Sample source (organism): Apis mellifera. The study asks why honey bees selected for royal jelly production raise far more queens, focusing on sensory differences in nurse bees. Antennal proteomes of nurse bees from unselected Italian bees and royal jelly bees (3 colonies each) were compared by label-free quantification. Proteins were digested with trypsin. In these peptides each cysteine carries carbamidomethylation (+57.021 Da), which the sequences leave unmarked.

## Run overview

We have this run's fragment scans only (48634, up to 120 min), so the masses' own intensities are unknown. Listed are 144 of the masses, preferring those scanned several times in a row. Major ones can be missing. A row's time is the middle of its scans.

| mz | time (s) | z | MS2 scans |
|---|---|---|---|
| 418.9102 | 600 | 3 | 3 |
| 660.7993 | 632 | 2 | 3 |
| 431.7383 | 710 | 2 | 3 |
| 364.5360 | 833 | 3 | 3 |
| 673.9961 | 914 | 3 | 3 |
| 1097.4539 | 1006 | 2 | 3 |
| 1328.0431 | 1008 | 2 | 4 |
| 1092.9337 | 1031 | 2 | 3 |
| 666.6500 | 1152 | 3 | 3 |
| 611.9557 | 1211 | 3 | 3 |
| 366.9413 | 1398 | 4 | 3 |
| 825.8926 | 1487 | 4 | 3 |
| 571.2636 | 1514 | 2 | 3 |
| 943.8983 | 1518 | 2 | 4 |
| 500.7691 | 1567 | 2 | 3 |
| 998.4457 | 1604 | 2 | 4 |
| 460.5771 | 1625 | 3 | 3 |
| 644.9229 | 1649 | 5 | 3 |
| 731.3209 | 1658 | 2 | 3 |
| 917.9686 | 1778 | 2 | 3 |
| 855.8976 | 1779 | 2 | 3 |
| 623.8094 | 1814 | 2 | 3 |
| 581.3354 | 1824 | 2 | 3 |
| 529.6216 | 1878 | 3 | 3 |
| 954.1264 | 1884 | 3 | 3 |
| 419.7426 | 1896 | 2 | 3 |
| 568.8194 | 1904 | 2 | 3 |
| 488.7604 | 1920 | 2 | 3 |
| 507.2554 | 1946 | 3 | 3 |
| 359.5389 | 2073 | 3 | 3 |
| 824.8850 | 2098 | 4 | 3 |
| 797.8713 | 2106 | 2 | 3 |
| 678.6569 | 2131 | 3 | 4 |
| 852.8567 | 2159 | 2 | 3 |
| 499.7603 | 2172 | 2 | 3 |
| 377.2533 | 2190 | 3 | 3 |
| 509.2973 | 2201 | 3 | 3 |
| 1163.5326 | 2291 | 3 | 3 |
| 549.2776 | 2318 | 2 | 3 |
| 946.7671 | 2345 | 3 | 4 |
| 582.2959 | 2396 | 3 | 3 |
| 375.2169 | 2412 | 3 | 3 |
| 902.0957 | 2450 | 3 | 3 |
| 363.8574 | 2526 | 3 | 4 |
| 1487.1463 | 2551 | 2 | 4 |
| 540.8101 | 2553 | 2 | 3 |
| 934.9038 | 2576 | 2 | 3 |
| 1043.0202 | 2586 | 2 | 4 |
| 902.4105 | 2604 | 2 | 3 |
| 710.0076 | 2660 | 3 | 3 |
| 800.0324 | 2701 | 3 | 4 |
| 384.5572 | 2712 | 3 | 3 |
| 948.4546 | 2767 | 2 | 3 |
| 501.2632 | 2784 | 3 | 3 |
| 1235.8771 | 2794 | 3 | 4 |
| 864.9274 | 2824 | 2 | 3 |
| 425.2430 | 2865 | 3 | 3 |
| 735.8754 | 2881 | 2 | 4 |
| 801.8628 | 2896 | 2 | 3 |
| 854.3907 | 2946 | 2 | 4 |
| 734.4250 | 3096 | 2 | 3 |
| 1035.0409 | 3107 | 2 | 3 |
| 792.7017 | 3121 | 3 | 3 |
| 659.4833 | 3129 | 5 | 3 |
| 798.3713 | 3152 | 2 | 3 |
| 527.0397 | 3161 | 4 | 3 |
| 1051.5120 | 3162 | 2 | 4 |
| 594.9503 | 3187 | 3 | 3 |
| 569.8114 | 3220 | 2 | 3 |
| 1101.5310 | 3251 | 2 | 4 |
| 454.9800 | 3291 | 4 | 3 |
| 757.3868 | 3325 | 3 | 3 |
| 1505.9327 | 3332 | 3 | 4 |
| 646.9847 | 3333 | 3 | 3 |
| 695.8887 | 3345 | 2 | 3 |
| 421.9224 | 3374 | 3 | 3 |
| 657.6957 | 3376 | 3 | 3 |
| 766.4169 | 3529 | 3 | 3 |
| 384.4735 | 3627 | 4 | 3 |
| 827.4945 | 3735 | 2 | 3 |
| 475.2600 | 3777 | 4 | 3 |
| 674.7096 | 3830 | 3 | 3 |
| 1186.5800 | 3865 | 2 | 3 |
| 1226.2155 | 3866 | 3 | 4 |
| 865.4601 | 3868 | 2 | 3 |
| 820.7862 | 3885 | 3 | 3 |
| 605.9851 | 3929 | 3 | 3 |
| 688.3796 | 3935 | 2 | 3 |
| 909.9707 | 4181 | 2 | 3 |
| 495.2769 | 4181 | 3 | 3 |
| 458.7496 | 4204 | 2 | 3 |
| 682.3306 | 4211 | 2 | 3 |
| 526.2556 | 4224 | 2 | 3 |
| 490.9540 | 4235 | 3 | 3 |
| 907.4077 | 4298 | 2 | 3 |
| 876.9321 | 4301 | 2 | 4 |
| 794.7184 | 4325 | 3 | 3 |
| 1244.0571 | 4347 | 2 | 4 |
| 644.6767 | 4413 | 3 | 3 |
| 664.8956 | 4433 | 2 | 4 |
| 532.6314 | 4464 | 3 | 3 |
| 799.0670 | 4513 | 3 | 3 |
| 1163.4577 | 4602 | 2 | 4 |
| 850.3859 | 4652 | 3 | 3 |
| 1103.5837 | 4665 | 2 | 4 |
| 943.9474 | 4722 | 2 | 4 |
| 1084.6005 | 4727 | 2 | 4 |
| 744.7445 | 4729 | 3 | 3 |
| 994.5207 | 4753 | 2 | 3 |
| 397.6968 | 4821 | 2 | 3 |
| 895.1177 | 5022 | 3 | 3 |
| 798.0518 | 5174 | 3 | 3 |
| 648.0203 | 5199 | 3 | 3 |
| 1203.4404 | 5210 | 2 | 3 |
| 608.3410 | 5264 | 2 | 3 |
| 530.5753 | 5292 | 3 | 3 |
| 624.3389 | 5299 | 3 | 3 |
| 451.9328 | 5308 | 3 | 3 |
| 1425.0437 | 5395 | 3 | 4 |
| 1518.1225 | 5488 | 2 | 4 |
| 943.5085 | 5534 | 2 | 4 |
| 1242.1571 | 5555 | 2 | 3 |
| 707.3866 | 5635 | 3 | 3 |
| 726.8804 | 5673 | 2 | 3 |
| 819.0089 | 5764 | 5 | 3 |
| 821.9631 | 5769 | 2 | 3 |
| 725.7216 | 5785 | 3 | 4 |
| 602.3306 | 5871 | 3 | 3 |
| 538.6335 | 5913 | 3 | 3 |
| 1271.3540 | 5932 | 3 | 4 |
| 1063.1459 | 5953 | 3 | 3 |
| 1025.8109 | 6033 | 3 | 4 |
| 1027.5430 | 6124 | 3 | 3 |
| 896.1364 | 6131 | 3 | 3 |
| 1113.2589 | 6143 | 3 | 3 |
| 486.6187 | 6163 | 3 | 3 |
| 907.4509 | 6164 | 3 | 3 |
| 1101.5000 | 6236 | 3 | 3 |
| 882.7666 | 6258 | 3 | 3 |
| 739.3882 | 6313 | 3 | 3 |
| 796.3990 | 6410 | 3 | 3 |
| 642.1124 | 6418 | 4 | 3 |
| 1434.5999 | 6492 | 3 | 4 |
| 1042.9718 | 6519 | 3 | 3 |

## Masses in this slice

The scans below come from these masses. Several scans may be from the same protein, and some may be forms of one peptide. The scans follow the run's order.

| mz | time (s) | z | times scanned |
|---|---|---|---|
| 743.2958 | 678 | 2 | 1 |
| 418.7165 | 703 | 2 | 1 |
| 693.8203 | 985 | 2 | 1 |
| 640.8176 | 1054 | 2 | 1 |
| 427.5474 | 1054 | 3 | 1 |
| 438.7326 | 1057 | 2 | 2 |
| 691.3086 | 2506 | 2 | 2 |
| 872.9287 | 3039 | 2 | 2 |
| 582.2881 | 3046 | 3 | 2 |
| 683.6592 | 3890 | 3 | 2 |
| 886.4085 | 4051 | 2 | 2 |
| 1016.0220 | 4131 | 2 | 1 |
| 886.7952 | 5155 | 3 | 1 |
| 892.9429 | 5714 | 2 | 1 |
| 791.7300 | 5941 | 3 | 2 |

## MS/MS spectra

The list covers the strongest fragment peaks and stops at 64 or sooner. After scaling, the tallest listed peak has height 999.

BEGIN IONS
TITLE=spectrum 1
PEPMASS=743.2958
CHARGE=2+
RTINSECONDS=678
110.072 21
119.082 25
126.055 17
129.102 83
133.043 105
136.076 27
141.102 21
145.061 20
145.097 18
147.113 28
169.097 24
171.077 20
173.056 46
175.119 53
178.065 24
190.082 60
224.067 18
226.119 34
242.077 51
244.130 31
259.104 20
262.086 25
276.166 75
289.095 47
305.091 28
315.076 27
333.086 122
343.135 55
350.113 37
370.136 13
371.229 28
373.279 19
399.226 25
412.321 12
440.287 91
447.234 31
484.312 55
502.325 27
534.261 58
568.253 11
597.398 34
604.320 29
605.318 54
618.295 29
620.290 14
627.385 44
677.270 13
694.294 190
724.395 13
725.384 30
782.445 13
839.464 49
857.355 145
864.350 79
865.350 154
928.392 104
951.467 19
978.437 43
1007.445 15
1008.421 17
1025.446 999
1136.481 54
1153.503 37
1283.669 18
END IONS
Candidates: {"DGCQPAYCSGGTGR": 0.99}
From: Uncharacterized protein LOC724520 isoform X1 (LOC724520, A0A7M7MNK0)
Identified fragments: y1 (175.119) | y5 (447.234) | y6 (534.261) | y7 (694.294) | y8 (857.355) | y9 (928.392) | y10 (1025.446) | y11 (1153.503) | b2 (173.056) | b3 (333.086) | y7-NH3 (677.270) | y10-H2O (1007.445) | y10-NH3 (1008.421) | y11-NH3 (1136.481) | y11-H2O^2 (568.253) | b3-H2O (315.076) | a2 (145.061) | a3 (305.091) | int. PA-CO (141.102) | int. PA (169.097) | int. QP (226.119) | int. CQ (289.095) | imm(C(cam)) (133.043) | imm(Y) (136.076)

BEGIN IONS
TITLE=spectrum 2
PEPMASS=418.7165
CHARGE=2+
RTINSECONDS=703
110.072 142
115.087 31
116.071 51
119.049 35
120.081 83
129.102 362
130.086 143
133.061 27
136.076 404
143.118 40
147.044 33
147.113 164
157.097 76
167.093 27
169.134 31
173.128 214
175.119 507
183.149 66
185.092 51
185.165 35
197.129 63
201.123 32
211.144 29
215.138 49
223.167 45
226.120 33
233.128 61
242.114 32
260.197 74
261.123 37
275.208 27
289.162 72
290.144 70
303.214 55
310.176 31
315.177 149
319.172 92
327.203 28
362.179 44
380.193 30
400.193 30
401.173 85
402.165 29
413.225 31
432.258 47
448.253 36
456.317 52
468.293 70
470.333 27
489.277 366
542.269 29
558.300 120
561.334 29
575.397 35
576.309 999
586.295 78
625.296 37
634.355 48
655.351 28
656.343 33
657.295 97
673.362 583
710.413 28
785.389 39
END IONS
Candidates: {"YPSGIGSR": 0.99}
From: Uncharacterized protein LOC724520 isoform X1 (LOC724520, A0A7M7MNK0)
Identified fragments: y1 (175.119) | y3 (319.172) | y4 (432.258) | y5 (489.277) | y6 (576.309) | y7 (673.362) | b2 (261.123) | y6-H2O (558.300) | y7-H2O (655.351) | a2 (233.128) | int. PS-CO (157.097) | int. PS (185.092) | int. PSG (242.114) | imm(Y) (136.076)

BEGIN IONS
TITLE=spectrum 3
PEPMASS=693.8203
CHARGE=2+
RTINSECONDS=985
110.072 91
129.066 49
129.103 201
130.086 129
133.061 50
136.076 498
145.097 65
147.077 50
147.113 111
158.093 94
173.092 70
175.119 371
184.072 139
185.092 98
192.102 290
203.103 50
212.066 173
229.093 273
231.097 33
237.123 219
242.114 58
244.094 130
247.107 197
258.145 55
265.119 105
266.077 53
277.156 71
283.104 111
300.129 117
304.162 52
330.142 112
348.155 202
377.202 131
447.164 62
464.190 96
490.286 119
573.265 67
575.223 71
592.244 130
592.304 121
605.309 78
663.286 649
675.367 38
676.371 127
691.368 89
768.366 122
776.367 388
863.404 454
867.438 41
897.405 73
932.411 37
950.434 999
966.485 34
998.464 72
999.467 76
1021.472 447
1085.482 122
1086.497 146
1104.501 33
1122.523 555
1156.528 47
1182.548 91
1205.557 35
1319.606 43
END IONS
Candidates: {"YTTASSLAQCER": 0.99}
From: Uncharacterized protein LOC724520 isoform X1 (LOC724520, A0A7M7MNK0)
Identified fragments: y1 (175.119) | y2 (304.162) | y3 (464.190) | y4 (592.244) | y5 (663.286) | y6 (776.367) | y7 (863.404) | y8 (950.434) | y9 (1021.472) | y10 (1122.523) | b2 (265.119) | y1-NH3 (158.093) | y3-NH3 (447.164) | y4-NH3 (575.223) | y8-H2O (932.411) | y10-H2O (1104.501) | y11-H2O (1205.557) | b2-H2O (247.107) | b3-H2O (348.155) | a2 (237.123) | int. TA-CO (145.097) | int. TA (173.092) | int. TT-H2O (185.092) | int. TT (203.103) | imm(Y) (136.076)

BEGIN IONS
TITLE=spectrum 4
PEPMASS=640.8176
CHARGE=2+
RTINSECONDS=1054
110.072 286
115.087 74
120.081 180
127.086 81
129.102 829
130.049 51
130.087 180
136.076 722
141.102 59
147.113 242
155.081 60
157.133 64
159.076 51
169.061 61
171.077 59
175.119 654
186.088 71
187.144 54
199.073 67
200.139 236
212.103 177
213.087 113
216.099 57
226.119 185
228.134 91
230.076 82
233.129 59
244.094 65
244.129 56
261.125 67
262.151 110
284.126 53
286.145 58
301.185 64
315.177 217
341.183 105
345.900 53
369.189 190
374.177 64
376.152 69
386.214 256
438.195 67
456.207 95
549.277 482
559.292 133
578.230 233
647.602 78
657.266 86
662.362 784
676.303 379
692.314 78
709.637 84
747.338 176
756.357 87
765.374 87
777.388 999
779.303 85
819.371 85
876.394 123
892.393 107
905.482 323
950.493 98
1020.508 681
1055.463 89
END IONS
Candidates: {"YPDKDIYPNR": 0.99}
From: Uncharacterized protein LOC724520 isoform X1 (LOC724520, A0A7M7MNK0)
Identified fragments: y1 (175.119) | y3 (386.214) | y4 (549.277) | y5 (662.362) | y6 (777.388) | y7 (905.482) | y8 (1020.508) | y9^2 (559.292) | b2 (261.125) | b3 (376.152) | y3-NH3 (369.189) | a2 (233.129) | int. PN (212.103) | int. PD (213.087) | int. DK (244.129) | int. PDK (341.183) | int. PDKD (456.207) | imm(Y) (136.076)

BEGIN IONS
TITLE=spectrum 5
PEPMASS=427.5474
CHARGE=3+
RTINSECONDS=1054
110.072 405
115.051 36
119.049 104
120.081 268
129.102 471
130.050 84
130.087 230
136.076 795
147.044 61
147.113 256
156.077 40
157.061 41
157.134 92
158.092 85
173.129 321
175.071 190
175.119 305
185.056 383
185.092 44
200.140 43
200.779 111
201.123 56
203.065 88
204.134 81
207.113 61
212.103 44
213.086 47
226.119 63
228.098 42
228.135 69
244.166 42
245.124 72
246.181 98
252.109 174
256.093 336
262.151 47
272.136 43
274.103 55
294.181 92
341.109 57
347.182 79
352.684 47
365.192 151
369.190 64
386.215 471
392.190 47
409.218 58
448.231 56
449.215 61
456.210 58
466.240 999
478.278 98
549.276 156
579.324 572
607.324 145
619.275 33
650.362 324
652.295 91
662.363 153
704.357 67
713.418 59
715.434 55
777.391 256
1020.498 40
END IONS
The same neutral mass as scan 4, at another charge and at about the same time. The peaks in common include scan 4's y1, y3, y4, y5 and y6.
Candidates: {"YPDKDIYPNR": 0.99}
From: Uncharacterized protein LOC724520 isoform X1 (LOC724520, A0A7M7MNK0)
Identified fragments: y1 (175.119) | y3 (386.215) | y4 (549.276) | y5 (662.363) | y6 (777.391) | b5 (619.275) | y1-NH3 (158.092) | y2-NH3 (272.136) | y3-NH3 (369.190) | int. PDKD (456.210) | imm(Y) (136.076)

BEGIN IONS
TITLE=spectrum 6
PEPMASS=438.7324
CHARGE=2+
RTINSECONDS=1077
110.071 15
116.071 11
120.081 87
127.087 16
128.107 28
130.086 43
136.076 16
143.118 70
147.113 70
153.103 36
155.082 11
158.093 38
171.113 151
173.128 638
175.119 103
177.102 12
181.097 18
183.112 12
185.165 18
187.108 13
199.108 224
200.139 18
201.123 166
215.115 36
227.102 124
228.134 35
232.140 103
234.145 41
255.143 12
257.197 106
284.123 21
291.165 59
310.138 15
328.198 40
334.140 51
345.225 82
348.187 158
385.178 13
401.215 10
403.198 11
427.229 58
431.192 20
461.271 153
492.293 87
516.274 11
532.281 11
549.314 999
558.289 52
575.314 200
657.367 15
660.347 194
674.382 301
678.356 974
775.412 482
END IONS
Candidates: {"TPEGFIGR": 0.99}
From: Uncharacterized protein LOC724520 isoform X1 (LOC724520, A0A7M7MNK0)
Identified fragments: y1 (175.119) | y2 (232.140) | y3 (345.225) | y4 (492.293) | y5 (549.314) | y6 (678.356) | y7 (775.412) | b2 (199.108) | y1-NH3 (158.093) | y2-NH3 (215.115) | y3-NH3 (328.198) | y6-H2O (660.347) | b2-H2O (181.097) | b3-H2O (310.138) | a2 (171.113) | int. PE (227.102) | int. PEG (284.123) | int. EGF (334.140) | int. PEGF (431.192) | imm(F) (120.081)

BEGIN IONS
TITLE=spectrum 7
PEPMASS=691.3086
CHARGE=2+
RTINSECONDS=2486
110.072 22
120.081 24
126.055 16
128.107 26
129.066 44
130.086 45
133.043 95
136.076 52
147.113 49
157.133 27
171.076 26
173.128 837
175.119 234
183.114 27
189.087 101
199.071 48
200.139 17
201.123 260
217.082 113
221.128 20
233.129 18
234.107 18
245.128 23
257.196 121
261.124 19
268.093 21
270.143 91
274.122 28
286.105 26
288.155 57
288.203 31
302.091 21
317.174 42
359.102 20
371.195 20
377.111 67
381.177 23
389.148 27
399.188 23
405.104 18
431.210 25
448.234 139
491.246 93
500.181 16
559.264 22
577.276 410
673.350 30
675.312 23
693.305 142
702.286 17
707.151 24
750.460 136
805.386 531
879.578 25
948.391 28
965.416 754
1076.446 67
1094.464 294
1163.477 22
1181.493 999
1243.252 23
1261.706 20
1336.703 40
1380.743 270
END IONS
Candidates: {"SLSECLDECLR": 0.99}
From: Uncharacterized protein LOC724520 isoform X1 (LOC724520, A0A7M7MNK0)
Identified fragments: y1 (175.119) | y2 (288.203) | y3 (448.234) | y4 (577.276) | y6 (805.386) | y7 (965.416) | y8 (1094.464) | y9 (1181.493) | b2 (201.123) | b3 (288.155) | y3-NH3 (431.210) | y4-H2O (559.264) | y7-NH3 (948.391) | y8-H2O (1076.446) | y9-H2O (1163.477) | b2-H2O (183.114) | b3-H2O (270.143) | b4-H2O (399.188) | a2 (173.128) | int. SE-CO (189.087) | int. SE-H2O (199.071) | int. SE (217.082) | int. CL (274.122) | int. SEC-H2O (359.102) | int. SEC (377.111) | int. CLD (389.148) | int. DEC (405.104) | imm(C(cam)) (133.043)

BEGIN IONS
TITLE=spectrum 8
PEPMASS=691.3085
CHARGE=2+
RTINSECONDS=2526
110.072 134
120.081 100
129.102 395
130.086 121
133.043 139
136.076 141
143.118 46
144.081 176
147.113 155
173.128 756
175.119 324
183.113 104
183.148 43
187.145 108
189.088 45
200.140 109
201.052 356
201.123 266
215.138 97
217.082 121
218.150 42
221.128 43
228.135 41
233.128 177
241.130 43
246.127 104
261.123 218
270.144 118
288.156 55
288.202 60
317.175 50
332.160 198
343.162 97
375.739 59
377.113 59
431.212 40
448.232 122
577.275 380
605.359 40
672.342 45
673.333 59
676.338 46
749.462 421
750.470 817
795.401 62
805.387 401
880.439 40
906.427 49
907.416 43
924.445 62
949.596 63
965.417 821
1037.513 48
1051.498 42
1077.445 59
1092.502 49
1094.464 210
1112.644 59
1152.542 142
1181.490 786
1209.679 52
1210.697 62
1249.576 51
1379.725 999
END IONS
The same precursor as scan 7. Recurring here: that scan's y1, y2, y3, y4, y6, y7, y8 and y9.
Candidates: {"SLSECLDECLR": 0.99}
From: Uncharacterized protein LOC724520 isoform X1 (LOC724520, A0A7M7MNK0)
Identified fragments: y1 (175.119) | y2 (288.202) | y3 (448.232) | y4 (577.275) | y6 (805.387) | y7 (965.417) | y8 (1094.464) | y9 (1181.490) | b2 (201.123) | b3 (288.156) | b2-H2O (183.113) | b3-H2O (270.144) | a2 (173.128) | int. SE-CO (189.088) | int. SE (217.082) | int. SEC (377.113) | imm(C(cam)) (133.043)

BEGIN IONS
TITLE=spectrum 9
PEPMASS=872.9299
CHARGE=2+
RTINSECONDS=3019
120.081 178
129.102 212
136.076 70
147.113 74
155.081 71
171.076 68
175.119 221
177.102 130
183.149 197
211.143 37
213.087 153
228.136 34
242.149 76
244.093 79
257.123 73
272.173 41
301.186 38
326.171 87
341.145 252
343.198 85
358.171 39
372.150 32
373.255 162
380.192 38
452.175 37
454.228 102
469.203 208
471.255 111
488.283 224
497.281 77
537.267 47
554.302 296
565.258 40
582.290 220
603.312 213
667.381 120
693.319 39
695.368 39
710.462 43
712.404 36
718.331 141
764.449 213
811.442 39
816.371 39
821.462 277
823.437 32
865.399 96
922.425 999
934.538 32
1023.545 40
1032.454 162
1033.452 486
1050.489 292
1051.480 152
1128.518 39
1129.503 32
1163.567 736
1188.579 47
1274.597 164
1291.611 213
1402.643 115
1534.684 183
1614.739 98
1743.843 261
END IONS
Candidates: {"LPDQQLQGFDDDVVR": 0.99}
From: Uncharacterized protein LOC724520 isoform X1 (LOC724520, A0A7M7MNK0)
Identified fragments: y1 (175.119) | y3 (373.255) | y4 (488.283) | y5 (603.312) | y6 (718.331) | y7 (865.399) | y8 (922.425) | y9 (1050.489) | y10 (1163.567) | y11 (1291.611) | y13 (1534.684) | y14^2 (816.371) | b2 (211.143) | b3 (326.171) | b4 (454.228) | b5 (582.290) | b6 (695.368) | b7 (823.437) | y4-NH3 (471.255) | y9-NH3 (1033.452) | y11-NH3 (1274.597) | y12-NH3 (1402.643) | y14-NH3 (1614.739) | b5-NH3 (565.258) | a2 (183.149) | int. PD (213.087) | int. QL (242.149) | int. DQ (244.093) | int. QQ (257.123) | int. PDQ (341.145) | int. DQQ (372.150) | int. PDQQ (469.203) | imm(F) (120.081)

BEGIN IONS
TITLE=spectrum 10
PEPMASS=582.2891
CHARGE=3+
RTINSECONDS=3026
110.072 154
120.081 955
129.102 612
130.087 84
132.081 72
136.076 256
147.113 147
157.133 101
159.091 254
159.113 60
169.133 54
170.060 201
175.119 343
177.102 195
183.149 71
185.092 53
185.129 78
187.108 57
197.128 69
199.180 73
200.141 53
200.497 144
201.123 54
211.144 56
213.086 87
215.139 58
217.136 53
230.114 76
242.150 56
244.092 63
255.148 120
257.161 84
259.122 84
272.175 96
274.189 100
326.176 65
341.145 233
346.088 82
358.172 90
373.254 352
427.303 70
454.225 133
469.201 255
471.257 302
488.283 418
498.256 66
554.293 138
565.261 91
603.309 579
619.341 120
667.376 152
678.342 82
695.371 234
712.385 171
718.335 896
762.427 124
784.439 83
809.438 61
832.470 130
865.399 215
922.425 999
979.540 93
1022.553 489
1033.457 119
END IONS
The same neutral mass as scan 9, at another charge and at about the same time. The peaks in common include that scan's b6, y1, y3, y4, y5, y6, y7 and y8.
Candidates: {"LPDQQLQGFDDDVVR": 0.99}
From: Uncharacterized protein LOC724520 isoform X1 (LOC724520, A0A7M7MNK0)
Identified fragments: y1 (175.119) | y2 (274.189) | y3 (373.254) | y4 (488.283) | y5 (603.309) | y6 (718.335) | y7 (865.399) | y8 (922.425) | b2 (211.144) | b4 (454.225) | b6 (695.371) | y2-NH3 (257.161) | y4-NH3 (471.257) | y9-NH3 (1033.457) | b5-NH3 (565.261) | b6-NH3 (678.342) | a2 (183.149) | a6 (667.376) | int. PD-CO (185.092) | int. PD (213.086) | int. QL (242.150) | int. DQ (244.092) | int. PDQ (341.145) | int. DDD (346.088) | int. PDQQ (469.201) | imm(F) (120.081)

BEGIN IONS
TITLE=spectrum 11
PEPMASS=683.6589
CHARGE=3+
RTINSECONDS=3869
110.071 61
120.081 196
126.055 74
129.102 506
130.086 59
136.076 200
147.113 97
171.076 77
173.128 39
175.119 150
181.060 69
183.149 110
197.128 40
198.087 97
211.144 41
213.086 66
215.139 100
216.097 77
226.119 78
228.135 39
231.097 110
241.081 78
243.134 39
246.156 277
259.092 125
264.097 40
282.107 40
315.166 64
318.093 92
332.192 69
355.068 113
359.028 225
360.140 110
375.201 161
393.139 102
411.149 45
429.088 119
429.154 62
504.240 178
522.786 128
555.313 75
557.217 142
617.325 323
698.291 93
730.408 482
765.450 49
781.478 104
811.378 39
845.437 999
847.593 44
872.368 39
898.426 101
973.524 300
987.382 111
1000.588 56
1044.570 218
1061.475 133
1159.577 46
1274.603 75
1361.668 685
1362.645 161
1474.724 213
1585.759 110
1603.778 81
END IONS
Candidates: {"QSTEEISDDAKDLLEEAR": 0.75, "something else": 0.25}
Identified fragments: y1 (175.119) | y2 (246.156) | y3 (375.201) | y4 (504.240) | y5 (617.325) | y6 (730.408) | y7 (845.437) | y8 (973.524) | y9 (1044.570) | y9^2 (522.786) | y10 (1159.577) | y11 (1274.603) | y12 (1361.668) | y13 (1474.724) | y14 (1603.778) | b2 (216.097) | y14-H2O (1585.759) | b2-H2O (198.087) | b4-NH3 (429.154) | b5-H2O (557.217) | b8-H2O (872.368) | b9-H2O (987.382) | int. TE-H2O (213.086) | int. EI-CO (215.139) | int. TE (231.097) | int. EE-H2O (241.081) | int. EI (243.134) | int. EE (259.092) | int. DAK (315.166) | int. SDD (318.093) | int. TEE (360.140)

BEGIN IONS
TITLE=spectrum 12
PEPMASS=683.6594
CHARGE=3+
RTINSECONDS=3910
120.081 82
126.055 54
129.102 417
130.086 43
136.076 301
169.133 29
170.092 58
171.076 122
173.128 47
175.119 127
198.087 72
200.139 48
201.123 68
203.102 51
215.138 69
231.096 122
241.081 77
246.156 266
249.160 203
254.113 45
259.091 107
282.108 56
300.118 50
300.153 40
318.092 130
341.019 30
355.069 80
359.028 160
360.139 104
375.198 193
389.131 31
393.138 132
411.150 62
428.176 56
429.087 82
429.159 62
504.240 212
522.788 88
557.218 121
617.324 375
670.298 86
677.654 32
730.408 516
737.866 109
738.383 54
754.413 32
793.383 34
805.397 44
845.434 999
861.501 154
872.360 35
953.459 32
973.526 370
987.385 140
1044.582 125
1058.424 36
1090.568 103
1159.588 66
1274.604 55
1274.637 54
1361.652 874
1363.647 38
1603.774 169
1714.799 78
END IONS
Candidates: {"QSTEEISDDAKDLLEEAR": 0.75, "something else": 0.25}
Identified fragments: y1 (175.119) | y2 (246.156) | y3 (375.198) | y4 (504.240) | y5 (617.324) | y6 (730.408) | y7 (845.434) | y8 (973.526) | y9^2 (522.788) | y10 (1159.588) | y12 (1361.652) | y13^2 (737.866) | y14 (1603.774) | y14-H2O^2 (793.383) | y15-H2O (1714.799) | b2-H2O (198.087) | b3-NH3 (300.118) | b4-H2O (428.176) | b4-NH3 (429.159) | b5-H2O (557.218) | b6-H2O (670.298) | b8-H2O (872.360) | b9-H2O (987.385) | b10-H2O (1058.424) | parent-H2O^3 (677.654) | int. IS-CO (173.128) | int. AK (200.139) | int. IS (201.123) | int. TE-CO (203.102) | int. TE (231.096) | int. EE-H2O (241.081) | int. EE (259.091) | int. SDD (318.092) | int. TEE (360.139) | int. SDDA (389.131)

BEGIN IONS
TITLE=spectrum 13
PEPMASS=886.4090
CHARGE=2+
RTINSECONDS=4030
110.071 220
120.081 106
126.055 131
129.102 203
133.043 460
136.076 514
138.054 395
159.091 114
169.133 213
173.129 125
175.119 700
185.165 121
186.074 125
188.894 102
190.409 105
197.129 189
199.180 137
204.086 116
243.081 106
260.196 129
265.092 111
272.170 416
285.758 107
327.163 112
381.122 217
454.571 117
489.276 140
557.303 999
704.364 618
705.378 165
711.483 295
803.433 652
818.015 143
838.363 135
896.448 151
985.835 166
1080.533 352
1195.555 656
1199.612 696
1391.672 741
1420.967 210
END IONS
Candidates: {"YGCPVDNYVFPGLDR": 0.99}
From: Uncharacterized protein LOC724520 isoform X1 (LOC724520, A0A7M7MNK0)
Identified fragments: y1 (175.119) | y5 (557.303) | y6 (704.364) | y7 (803.433) | y9 (1080.533) | y10 (1195.555) | y12 (1391.672) | b3 (381.122) | imm(F) (120.081) | imm(C(cam)) (133.043) | imm(Y) (136.076)

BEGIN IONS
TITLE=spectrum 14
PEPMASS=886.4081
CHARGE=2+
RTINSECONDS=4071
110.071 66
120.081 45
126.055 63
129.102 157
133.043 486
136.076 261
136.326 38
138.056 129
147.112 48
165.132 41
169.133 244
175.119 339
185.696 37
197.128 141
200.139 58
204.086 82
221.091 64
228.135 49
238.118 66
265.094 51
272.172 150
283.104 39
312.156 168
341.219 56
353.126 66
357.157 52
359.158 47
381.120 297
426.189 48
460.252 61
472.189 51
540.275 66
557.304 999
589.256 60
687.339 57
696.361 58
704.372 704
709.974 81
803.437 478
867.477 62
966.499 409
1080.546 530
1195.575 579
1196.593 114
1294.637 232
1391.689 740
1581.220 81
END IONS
The same precursor as scan 13. Recurring here: that scan's b3, y1, y5, y6, y7, y9, y10 and y12.
Candidates: {"YGCPVDNYVFPGLDR": 0.99}
From: Uncharacterized protein LOC724520 isoform X1 (LOC724520, A0A7M7MNK0)
Identified fragments: y1 (175.119) | y4 (460.252) | y5 (557.304) | y6 (704.372) | y7 (803.437) | y8 (966.499) | y9 (1080.546) | y10 (1195.575) | y11 (1294.637) | y12 (1391.689) | y12^2 (696.361) | b2 (221.091) | b3 (381.120) | y5-NH3 (540.275) | y6-NH3 (687.339) | a3 (353.126) | int. PV-CO (169.133) | int. PV (197.128) | int. PVD (312.156) | int. CPV (357.157) | int. CPVD (472.189) | int. PVDNY (589.256) | imm(F) (120.081) | imm(C(cam)) (133.043) | imm(Y) (136.076)

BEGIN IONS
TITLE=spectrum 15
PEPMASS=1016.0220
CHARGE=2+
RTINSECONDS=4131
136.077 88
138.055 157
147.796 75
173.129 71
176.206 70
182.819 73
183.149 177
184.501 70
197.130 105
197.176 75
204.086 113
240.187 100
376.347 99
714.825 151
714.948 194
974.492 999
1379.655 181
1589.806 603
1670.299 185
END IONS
Candidates: {"SGSPIPIEYLPAENTLSSR": 0.60, "something else": 0.40}
From: Uncharacterized protein LOC724520 isoform X1 (LOC724520, A0A7M7MNK0), if the peptide is right
Identified fragments: y9 (974.492) | y12 (1379.655) | y14 (1589.806) | imm(Y) (136.077)

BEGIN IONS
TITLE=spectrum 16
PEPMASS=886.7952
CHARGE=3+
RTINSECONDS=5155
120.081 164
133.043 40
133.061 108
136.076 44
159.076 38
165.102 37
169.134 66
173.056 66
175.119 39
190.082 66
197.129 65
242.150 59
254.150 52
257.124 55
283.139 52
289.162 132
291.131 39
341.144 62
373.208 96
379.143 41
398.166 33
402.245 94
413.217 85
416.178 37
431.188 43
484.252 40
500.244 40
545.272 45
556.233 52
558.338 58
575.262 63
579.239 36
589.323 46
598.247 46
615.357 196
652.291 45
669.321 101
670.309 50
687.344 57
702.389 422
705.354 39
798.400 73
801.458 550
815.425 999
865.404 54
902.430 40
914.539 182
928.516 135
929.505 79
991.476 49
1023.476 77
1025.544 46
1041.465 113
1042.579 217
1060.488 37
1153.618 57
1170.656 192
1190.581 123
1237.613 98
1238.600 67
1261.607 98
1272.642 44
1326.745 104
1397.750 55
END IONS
Candidates: unassigned

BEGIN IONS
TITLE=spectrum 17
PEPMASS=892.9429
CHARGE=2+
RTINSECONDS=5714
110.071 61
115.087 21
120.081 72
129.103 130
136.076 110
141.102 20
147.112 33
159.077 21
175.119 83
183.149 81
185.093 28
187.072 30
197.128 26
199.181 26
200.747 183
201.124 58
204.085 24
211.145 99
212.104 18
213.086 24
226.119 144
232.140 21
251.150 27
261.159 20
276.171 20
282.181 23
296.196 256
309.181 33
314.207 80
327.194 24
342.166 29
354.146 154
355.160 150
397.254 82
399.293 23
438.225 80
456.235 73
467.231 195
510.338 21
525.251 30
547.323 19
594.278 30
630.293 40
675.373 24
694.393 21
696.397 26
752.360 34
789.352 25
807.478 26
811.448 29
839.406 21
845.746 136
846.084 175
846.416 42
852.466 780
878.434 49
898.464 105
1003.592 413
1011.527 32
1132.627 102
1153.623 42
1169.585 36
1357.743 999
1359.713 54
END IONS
Candidates: no confident match

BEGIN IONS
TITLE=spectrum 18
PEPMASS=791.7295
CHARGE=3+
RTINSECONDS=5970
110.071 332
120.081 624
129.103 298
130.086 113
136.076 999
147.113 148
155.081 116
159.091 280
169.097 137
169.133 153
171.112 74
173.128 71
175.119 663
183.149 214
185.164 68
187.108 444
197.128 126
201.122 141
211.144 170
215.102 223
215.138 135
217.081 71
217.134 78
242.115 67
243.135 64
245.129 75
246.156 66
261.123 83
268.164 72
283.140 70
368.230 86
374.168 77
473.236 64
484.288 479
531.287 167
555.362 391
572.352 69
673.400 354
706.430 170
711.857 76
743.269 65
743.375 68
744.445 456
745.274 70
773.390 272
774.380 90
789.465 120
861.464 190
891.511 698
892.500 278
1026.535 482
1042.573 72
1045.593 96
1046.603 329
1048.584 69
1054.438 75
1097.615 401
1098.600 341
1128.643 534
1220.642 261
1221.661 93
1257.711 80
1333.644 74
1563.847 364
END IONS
Candidates: {"LEAQDGYNYVTDIFATNVIAR": 0.90}
From: Uncharacterized protein LOC724520 isoform X1 (LOC724520, A0A7M7MNK0)
Identified fragments: y1 (175.119) | y2 (246.156) | y5 (572.352) | y6 (673.400) | y7 (744.445) | y8 (891.511) | b2 (243.135) | b9 (1054.438) | a2 (215.138) | imm(F) (120.081) | imm(Y) (136.076)

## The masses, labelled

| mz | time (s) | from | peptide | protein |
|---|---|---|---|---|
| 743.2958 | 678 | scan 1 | DGCQPAYCSGGTGR | Uncharacterized protein LOC724520 isoform X1 (A0A7M7MNK0) |
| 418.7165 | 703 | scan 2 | YPSGIGSR | Uncharacterized protein LOC724520 isoform X1 (A0A7M7MNK0) |
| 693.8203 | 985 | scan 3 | YTTASSLAQCER | Uncharacterized protein LOC724520 isoform X1 (A0A7M7MNK0) |
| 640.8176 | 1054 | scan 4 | YPDKDIYPNR | Uncharacterized protein LOC724520 isoform X1 (A0A7M7MNK0) |
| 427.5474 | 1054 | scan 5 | YPDKDIYPNR | Uncharacterized protein LOC724520 isoform X1 (A0A7M7MNK0) |
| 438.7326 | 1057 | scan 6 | TPEGFIGR | Uncharacterized protein LOC724520 isoform X1 (A0A7M7MNK0) |
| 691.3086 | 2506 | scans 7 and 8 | SLSECLDECLR | Uncharacterized protein LOC724520 isoform X1 (A0A7M7MNK0) |
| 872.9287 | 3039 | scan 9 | LPDQQLQGFDDDVVR | Uncharacterized protein LOC724520 isoform X1 (A0A7M7MNK0) |
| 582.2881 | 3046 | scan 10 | LPDQQLQGFDDDVVR | Uncharacterized protein LOC724520 isoform X1 (A0A7M7MNK0) |
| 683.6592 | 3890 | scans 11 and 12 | QSTEEISDDAKDLLEEAR (uncertain) | - |
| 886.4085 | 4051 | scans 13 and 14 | YGCPVDNYVFPGLDR | Uncharacterized protein LOC724520 isoform X1 (A0A7M7MNK0) |
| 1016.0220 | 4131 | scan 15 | SGSPIPIEYLPAENTLSSR (uncertain) | Uncharacterized protein LOC724520 isoform X1 (A0A7M7MNK0), if the peptide is right |
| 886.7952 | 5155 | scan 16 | no label | - |
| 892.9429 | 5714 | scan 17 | no label | - |
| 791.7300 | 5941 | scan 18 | LEAQDGYNYVTDIFATNVIAR | Uncharacterized protein LOC724520 isoform X1 (A0A7M7MNK0) |

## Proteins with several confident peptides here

- Scans 1, 2, 3, 4, 5, 6, 7, 8, 9, 10, 13, 14 and 18: 9 peptides of Uncharacterized protein LOC724520 isoform X1 (LOC724520, A0A7M7MNK0). These scans cover residues 41-55, 376-386, 650-657, 709-718, 827-838, 925-932, 1063-1083, 1097-1111 and 1144-1157 of its 1397 residues. Scan 15 may belong here too.